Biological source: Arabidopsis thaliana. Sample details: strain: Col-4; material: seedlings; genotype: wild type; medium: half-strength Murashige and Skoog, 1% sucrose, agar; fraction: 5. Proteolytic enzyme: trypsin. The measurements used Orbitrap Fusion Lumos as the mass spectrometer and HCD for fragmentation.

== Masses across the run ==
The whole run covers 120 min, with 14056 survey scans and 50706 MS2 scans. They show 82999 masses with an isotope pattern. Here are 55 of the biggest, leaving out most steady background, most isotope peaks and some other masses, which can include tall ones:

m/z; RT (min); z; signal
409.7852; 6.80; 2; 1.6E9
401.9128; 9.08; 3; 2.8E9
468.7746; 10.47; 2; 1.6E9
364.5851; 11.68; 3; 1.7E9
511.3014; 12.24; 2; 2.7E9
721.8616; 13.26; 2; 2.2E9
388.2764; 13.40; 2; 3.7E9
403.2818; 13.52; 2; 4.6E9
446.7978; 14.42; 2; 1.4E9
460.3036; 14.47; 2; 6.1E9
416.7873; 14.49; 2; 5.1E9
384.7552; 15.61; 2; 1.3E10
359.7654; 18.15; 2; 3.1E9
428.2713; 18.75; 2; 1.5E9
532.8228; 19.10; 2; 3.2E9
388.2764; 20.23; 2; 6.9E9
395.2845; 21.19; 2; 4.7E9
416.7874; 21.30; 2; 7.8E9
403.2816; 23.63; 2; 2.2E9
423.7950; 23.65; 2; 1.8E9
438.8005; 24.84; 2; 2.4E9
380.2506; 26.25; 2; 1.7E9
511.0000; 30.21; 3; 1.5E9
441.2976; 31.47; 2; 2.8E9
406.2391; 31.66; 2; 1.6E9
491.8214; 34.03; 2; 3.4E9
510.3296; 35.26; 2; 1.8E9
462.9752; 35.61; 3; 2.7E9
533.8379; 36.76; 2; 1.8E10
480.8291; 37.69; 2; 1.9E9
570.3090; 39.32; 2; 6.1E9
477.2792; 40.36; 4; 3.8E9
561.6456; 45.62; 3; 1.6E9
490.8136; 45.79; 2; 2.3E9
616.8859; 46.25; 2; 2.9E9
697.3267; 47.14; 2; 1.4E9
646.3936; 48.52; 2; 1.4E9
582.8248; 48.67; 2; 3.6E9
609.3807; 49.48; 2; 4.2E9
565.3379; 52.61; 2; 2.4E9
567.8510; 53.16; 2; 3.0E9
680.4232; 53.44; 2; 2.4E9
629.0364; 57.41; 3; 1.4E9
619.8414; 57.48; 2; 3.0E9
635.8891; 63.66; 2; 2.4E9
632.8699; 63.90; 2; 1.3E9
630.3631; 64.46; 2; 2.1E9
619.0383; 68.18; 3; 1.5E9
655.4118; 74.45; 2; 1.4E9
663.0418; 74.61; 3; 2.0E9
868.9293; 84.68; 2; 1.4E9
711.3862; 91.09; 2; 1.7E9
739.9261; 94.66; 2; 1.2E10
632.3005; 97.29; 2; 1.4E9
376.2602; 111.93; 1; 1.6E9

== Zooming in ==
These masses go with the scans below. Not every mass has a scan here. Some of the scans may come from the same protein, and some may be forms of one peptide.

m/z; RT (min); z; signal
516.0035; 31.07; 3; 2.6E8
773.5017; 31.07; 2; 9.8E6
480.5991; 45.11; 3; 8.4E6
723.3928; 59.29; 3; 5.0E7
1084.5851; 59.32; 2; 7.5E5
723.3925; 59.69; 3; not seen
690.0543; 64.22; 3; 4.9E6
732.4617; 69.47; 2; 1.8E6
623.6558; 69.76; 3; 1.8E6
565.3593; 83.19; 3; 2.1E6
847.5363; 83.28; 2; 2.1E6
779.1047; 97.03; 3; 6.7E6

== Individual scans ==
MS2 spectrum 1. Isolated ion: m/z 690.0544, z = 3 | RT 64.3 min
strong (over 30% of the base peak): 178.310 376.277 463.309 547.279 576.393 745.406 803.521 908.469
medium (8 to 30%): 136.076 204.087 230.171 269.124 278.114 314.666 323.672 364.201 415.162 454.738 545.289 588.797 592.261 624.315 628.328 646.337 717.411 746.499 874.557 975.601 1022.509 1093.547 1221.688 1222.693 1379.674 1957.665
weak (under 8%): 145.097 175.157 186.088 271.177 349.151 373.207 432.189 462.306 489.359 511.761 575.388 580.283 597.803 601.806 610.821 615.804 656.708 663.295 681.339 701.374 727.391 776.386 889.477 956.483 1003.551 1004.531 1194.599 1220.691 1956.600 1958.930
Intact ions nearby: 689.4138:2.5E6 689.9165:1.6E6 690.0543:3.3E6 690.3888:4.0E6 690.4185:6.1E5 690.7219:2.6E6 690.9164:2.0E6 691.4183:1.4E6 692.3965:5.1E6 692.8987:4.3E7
Ranked matches:
  (+229.16)-SNNTVYNATAGGIISK(+229.16) - 99%
Protein: Cytochrome f (petA, P56771)
What each peak is: y1 at 376.277 | y2 at 463.309 | y3 at 576.393 | y5 at 746.499 | y6 at 803.521 | y7 at 874.557 | y8 at 975.601 | b3 at 545.289 | b4 at 646.337 | b5 at 745.406 | b6 at 908.469 | b7 at 1022.509 | b8 at 1093.547 | b9 at 1194.599 | b12 at 1379.674 | b4-H2O at 628.328 | b5-H2O at 727.391 | a5 at 717.411 | NA internal at 186.088 | YN internal at 278.114 | YNA internal at 349.151 | immonium Y at 136.076 | cleaved tag at 230.171

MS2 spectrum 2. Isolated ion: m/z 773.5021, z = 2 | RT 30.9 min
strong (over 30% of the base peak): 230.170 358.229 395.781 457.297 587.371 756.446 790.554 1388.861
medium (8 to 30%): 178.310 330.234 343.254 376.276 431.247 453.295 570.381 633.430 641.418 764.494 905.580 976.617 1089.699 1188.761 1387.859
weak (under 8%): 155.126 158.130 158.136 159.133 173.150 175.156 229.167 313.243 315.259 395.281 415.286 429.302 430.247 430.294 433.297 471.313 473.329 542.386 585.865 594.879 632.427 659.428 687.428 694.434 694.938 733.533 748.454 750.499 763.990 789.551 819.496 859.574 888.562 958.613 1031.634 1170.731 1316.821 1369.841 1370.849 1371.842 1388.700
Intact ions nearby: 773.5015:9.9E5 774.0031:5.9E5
Ranked matches:
  (+229.16)-QVLAN(+0.98)GK(+229.16)K(+229.16) - 99%
Protein: Cytochrome f (petA, P56771)
What each peak is: y1 at 376.276 | y2 at 733.533 | y3 at 790.554 | y4 at 905.580 | y4^2 at 453.295 | y5 at 976.617 | y6 at 1089.699 | y7 at 1188.761 | b1 at 358.229 | b2 at 457.297 | b3 at 570.381 | b4 at 641.418 | b5 at 756.446 | b7 at 1170.731 | b7^2 at 585.865 | y4-NH3 at 888.562 | a1 at 330.234 | a2 at 429.302 | a3 at 542.386 | prec-H2O^2 at 764.494 | GK(+229.16) internal at 415.286 | cleaved tag at 230.170

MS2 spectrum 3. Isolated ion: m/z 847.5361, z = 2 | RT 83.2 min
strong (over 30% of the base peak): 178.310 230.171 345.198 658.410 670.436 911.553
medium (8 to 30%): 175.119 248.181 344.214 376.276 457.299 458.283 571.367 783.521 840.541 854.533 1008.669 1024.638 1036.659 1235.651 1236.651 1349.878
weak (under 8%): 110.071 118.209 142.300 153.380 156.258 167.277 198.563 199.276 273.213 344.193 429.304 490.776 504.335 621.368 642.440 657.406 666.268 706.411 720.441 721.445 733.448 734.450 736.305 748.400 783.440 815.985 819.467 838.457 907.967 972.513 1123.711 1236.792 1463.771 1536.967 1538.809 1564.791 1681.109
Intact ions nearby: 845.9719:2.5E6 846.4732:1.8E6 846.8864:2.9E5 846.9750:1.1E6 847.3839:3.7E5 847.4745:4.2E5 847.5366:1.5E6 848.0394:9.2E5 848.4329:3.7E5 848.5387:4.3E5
Ranked matches:
  (+229.16)-N(+0.98)ILVIGPVPGQK(+229.16) - 99%
Protein: Cytochrome f (petA, P56771)
What each peak is: y1 at 376.276 | y2 at 504.335 | y4 at 658.410 | y6 at 854.533 | y7 at 911.553 | y8 at 1024.638 | y9 at 1123.711 | y10 at 1236.792 | y11 at 1349.878 | b1 at 345.198 | b2 at 458.283 | b3 at 571.367 | b4 at 670.436 | b5 at 783.521 | b6 at 840.541 | b8 at 1036.659 | a4 at 642.440 | a8 at 1008.669 | cleaved tag at 230.171

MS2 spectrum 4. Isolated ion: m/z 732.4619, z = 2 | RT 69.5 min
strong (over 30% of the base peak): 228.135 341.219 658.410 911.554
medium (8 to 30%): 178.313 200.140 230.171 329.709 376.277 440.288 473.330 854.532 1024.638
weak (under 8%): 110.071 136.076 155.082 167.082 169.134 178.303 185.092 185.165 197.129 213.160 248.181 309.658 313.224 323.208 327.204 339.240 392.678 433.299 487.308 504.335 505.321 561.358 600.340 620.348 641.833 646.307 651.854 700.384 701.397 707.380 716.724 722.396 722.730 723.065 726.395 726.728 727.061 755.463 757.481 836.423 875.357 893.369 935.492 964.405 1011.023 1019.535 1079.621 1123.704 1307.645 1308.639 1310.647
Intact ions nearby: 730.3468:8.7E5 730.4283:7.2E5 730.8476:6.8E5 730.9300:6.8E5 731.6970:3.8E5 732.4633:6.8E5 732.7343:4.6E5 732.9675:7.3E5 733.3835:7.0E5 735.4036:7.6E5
Against scan 3, the neutral mass is about 230.15 Da lighter. Recurring here: scan 3's y1, y2, y4, y6, y7, y8 and y9. Moved by the same mass: that scan's b2 to 228.135, b3 to 341.219, b4 to 440.288.
Ranked matches:
  NILVIGPVPGQK(+229.16) - 99%
Protein: Cytochrome f (petA, P56771)
What each peak is: y1 at 376.277 | y2 at 504.335 | y3 at 561.358 | y4 at 658.410 | y5 at 757.481 | y6 at 854.532 | y7 at 911.554 | y8 at 1024.638 | y9 at 1123.704 | b2 at 228.135 | b3 at 341.219 | b4 at 440.288 | y2-NH3 at 487.308 | b3-H2O at 323.208 | a2 at 200.140 | a3 at 313.224 | GP internal at 155.082 | PV-CO internal at 169.134 | LV-CO internal at 185.165 | PV internal at 197.129 | LV internal at 213.160 | cleaved tag at 230.171

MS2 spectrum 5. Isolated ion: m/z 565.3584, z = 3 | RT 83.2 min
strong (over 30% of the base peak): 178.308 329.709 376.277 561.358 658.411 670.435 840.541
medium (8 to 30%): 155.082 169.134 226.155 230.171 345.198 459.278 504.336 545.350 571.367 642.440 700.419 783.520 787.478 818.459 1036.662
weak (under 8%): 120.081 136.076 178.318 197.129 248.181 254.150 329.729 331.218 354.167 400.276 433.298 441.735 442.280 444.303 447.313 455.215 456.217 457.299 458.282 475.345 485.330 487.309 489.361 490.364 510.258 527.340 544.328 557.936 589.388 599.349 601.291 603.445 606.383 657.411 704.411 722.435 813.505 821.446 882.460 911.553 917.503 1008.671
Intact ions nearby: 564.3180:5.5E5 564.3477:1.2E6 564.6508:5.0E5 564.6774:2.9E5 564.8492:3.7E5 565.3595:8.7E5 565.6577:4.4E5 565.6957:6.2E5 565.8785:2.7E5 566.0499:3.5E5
Same neutral mass as scan 3, at another charge and at about the same time. Recurring here: scan 3's b4, b5, b6, b8, y1, y2, y4 and y7.
Ranked matches:
  (+229.16)-N(+0.98)ILVIGPVPGQK(+229.16) - 99%
Protein: Cytochrome f (petA, P56771)
What each peak is: y1 at 376.277 | y2 at 504.336 | y3 at 561.358 | y4 at 658.411 | y4^2 at 329.709 | y7 at 911.553 | b1 at 345.198 | b2 at 458.282 | b3 at 571.367 | b4 at 670.435 | b5 at 783.520 | b6 at 840.541 | b8 at 1036.662 | y2-NH3 at 487.309 | y3-NH3 at 544.328 | a4 at 642.440 | a8 at 1008.671 | GP internal at 155.082 | PV-CO internal at 169.134 | PV internal at 197.129 | GPV internal at 254.150 | cleaved tag at 230.171

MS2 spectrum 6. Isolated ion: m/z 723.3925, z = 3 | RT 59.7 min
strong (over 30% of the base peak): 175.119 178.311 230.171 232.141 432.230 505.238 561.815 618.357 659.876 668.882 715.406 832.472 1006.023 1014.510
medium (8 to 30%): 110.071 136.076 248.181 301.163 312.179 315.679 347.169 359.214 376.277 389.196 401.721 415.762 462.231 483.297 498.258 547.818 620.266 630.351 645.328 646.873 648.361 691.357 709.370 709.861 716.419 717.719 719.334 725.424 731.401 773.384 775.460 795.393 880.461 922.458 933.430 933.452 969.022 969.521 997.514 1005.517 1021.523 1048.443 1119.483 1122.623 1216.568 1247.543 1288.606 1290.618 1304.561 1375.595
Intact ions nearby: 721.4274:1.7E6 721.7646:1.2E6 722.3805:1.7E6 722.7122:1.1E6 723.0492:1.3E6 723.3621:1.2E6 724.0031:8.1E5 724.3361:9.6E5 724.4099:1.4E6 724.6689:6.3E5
Ranked matches:
  (+229.16)-EK(+229.16)GGYEITIVDASN(+0.98)GR - 99%
Protein: Cytochrome f (petA, P56771)
What each peak is: y1 at 175.119 | y2 at 232.141 | y3 at 347.169 | y5 at 505.238 | y6 at 620.266 | y7 at 719.334 | b1 at 359.214 | b4^2 at 415.762 | b6 at 1122.623 | b6^2 at 561.815 | b7^2 at 618.357 | b8^2 at 668.882 | b9^2 at 725.424 | b11^2 at 832.472 | b14^2 at 969.022 | b8-H2O^2 at 659.876 | b9-H2O^2 at 716.419 | prec-NH3^3 at 717.719 | immonium Y at 136.076 | cleaved tag at 230.171 | b14^2 iso1 at 969.521

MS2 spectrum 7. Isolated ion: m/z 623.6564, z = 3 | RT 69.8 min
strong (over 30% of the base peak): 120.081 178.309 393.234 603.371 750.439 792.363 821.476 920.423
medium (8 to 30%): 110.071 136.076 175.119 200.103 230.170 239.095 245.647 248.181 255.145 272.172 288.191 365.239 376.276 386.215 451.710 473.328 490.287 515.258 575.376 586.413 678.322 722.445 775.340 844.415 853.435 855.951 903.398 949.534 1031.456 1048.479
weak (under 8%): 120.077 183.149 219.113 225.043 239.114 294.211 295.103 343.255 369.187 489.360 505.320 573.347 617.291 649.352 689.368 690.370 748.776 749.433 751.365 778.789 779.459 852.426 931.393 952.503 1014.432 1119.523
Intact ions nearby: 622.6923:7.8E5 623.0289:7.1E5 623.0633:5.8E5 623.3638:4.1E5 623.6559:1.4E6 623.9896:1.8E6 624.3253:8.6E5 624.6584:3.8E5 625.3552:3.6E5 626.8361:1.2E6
Ranked matches:
  (+229.16)-YPIFAQQNYENPR - 99%
Protein: Cytochrome f (petA, P56771)
What each peak is: y1 at 175.119 | y2 at 272.172 | y3 at 386.215 | y4 at 515.258 | y5 at 678.322 | y6 at 792.363 | y7 at 920.423 | y8 at 1048.479 | y9 at 1119.523 | b1 at 393.234 | b2 at 490.287 | b3 at 603.371 | b4 at 750.439 | b5 at 821.476 | b6 at 949.534 | y2-NH3 at 255.145 | y3-NH3 at 369.187 | y6-NH3 at 775.340 | y7-NH3 at 903.398 | y7-H2O^2 at 451.710 | y8-NH3 at 1031.456 | a1 at 365.239 | a3 at 575.376 | a4 at 722.445 | AQ internal at 200.103 | FA internal at 219.113 | immonium F at 120.081 | immonium Y at 136.076 | cleaved tag at 230.170

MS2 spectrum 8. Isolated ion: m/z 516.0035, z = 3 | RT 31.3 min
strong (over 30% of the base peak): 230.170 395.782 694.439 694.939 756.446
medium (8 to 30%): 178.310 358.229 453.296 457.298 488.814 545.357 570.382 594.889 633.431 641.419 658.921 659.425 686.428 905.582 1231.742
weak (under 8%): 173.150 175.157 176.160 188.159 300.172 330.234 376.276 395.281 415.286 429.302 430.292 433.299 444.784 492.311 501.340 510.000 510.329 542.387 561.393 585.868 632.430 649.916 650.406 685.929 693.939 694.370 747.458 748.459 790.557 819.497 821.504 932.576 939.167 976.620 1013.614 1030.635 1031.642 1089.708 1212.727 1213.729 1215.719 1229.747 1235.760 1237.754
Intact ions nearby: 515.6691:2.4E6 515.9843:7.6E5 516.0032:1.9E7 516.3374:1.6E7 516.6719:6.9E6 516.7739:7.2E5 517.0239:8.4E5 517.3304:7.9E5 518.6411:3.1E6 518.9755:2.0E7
The same neutral mass as scan 2, at another charge and at about the same time. The peaks in common include scan 2's b5, b7^2, y1, y3, y4, y4^2, y5 and y6.
Ranked matches:
  (+229.16)-QVLAN(+0.98)GK(+229.16)K(+229.16) - 98%
Protein: Cytochrome f (petA, P56771)
What each peak is: y1 at 376.276 | y3 at 790.557 | y3^2 at 395.782 | y4 at 905.582 | y4^2 at 453.296 | y5 at 976.620 | y5^2 at 488.814 | y6 at 1089.708 | y6^2 at 545.357 | y7^2 at 594.889 | b1 at 358.229 | b2 at 457.298 | b3 at 570.382 | b4 at 641.419 | b5 at 756.446 | b7^2 at 585.868 | y4-NH3^2 at 444.784 | a1 at 330.234 | a2 at 429.302 | a3 at 542.387 | prec-H2O^3 at 510.000 | prec-NH3^3 at 510.329 | GK(+229.16) internal at 415.286 | cleaved tag at 230.170

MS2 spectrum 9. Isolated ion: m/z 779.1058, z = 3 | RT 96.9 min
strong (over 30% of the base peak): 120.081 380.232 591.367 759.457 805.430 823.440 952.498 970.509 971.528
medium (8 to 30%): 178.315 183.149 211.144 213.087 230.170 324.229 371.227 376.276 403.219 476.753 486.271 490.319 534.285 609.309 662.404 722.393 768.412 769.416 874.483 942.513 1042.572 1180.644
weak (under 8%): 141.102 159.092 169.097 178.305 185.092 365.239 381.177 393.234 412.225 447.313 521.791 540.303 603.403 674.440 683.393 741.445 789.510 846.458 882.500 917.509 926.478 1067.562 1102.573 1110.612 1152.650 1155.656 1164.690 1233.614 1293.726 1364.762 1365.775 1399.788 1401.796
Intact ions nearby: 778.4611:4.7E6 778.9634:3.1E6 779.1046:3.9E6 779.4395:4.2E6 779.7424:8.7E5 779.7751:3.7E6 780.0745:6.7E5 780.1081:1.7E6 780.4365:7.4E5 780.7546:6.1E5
Ranked matches:
  (+229.16)-YSEITFPILAPDPATNK(+229.16) - 99%
Protein: Cytochrome f (petA, P56771)
What each peak is: y1 at 376.276 | y2 at 490.319 | y3 at 591.367 | y4 at 662.404 | y5 at 759.457 | y5^2 at 380.232 | y6 at 874.483 | y7 at 971.528 | y7^2 at 486.271 | y8 at 1042.572 | y8^2 at 521.791 | y9 at 1155.656 | b1 at 393.234 | b3 at 609.309 | b4 at 722.393 | b5 at 823.440 | b6 at 970.509 | b7 at 1067.562 | b8 at 1180.644 | b9 at 1293.726 | b10 at 1364.762 | y5-H2O at 741.445 | y5-H2O^2 at 371.227 | b5-H2O at 805.430 | b6-H2O at 952.498 | a1 at 365.239 | a6 at 942.513 | a8 at 1152.650 | AP-CO internal at 141.102 | AP internal at 169.097 | PI-CO internal at 183.149 | PD-CO internal at 185.092 | PI internal at 211.144 | PD internal at 213.087 | PIL internal at 324.229 | APDP internal at 381.177 | immonium F at 120.081 | cleaved tag at 230.170 | b10 iso1 at 1365.775

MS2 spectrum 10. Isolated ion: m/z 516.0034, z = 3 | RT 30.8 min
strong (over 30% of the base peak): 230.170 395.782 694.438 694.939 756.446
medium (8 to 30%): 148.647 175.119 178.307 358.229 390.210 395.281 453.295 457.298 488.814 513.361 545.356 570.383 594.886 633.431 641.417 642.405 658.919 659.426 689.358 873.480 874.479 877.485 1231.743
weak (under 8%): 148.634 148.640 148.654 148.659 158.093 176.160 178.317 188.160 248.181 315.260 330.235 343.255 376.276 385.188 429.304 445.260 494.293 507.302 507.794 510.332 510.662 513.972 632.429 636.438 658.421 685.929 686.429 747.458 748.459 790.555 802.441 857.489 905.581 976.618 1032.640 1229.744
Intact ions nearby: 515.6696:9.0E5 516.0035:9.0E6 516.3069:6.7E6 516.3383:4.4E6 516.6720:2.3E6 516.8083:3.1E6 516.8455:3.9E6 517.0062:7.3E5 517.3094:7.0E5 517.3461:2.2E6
Same precursor as scan 8. Shared peaks include scan 8's y3, y3^2, y4, y4^2, y5, y5^2, y6^2 and y7^2.
Ranked matches:
  (+229.16)-QVLAN(+0.98)GK(+229.16)K(+229.16) - 99%
Protein: Cytochrome f (petA, P56771)
What each peak is: y1 at 376.276 | y3 at 790.555 | y3^2 at 395.782 | y4 at 905.581 | y4^2 at 453.295 | y5 at 976.618 | y5^2 at 488.814 | y6^2 at 545.356 | y7^2 at 594.886 | b1 at 358.229 | b2 at 457.298 | b3 at 570.383 | b4 at 641.417 | b5 at 756.446 | a1 at 330.235 | a2 at 429.304 | prec-NH3^3 at 510.332 | cleaved tag at 230.170 | prec-NH3^3 iso1 at 510.662

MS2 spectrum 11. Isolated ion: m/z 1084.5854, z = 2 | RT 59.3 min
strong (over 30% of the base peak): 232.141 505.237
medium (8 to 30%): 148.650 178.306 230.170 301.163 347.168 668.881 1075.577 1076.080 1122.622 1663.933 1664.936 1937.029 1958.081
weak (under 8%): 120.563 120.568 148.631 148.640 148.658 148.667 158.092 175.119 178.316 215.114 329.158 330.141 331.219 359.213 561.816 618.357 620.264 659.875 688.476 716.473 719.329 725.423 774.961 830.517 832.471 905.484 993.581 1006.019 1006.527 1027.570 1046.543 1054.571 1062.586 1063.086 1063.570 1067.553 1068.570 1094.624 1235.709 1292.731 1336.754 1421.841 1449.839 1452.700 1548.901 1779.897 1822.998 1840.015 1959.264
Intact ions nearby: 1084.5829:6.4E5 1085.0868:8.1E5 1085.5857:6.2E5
Same neutral mass as scan 6, in a different charge state and at about the same time. Shared peaks include scan 6's b9^2, b11^2, y1, y2, y3, y5, y6 and y7.
Ranked matches:
  (+229.16)-EK(+229.16)GGYEITIVDASN(+0.98)GR - 99%
Protein: Cytochrome f (petA, P56771)
What each peak is: y1 at 175.119 | y2 at 232.141 | y3 at 347.168 | y5 at 505.237 | y6 at 620.264 | y7 at 719.329 | y10 at 1046.543 | y14 at 1452.700 | y15^2 at 905.484 | b1 at 359.213 | b2 at 716.473 | b4 at 830.517 | b5 at 993.581 | b6 at 1122.622 | b7 at 1235.709 | b8 at 1336.754 | b8^2 at 668.881 | b9 at 1449.839 | b9^2 at 725.423 | b10 at 1548.901 | b10^2 at 774.961 | b11 at 1663.933 | b11^2 at 832.471 | b14 at 1937.029 | y1-NH3 at 158.092 | y2-NH3 at 215.114 | y3-H2O at 329.158 | y3-NH3 at 330.141 | b8-H2O^2 at 659.875 | a1 at 331.219 | a2 at 688.476 | a6 at 1094.624 | a9 at 1421.841 | prec-H2O^2 at 1075.577 | prec-NH3^2 at 1076.080 | cleaved tag at 230.170 | b11 iso1 at 1664.936

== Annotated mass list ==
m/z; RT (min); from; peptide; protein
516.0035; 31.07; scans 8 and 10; (+229.16)-QVLAN(+0.98)GK(+229.16)K(+229.16); petA
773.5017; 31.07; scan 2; (+229.16)-QVLAN(+0.98)GK(+229.16)K(+229.16); petA
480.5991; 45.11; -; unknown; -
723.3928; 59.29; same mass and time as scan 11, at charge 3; (+229.16)-EK(+229.16)GGYEITIVDASN(+0.98)GR; petA
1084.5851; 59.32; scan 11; (+229.16)-EK(+229.16)GGYEITIVDASN(+0.98)GR; petA
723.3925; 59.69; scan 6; (+229.16)-EK(+229.16)GGYEITIVDASN(+0.98)GR; petA
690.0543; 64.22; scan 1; (+229.16)-SNNTVYNATAGGIISK(+229.16); petA
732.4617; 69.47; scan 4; NILVIGPVPGQK(+229.16); petA
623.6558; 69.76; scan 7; (+229.16)-YPIFAQQNYENPR; petA
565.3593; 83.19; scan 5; (+229.16)-N(+0.98)ILVIGPVPGQK(+229.16); petA
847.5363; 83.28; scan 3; (+229.16)-N(+0.98)ILVIGPVPGQK(+229.16); petA
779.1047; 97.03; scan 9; (+229.16)-YSEITFPILAPDPATNK(+229.16); petA

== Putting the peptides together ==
- Scans 1, 2, 3, 4, 5, 6, 7, 8, 9, 10 and 11: 6 peptides of Cytochrome f (petA, P56771). These scans cover residues 36-48, 94-101, 146-174, 201-216 and 221-236 of its 320 residues.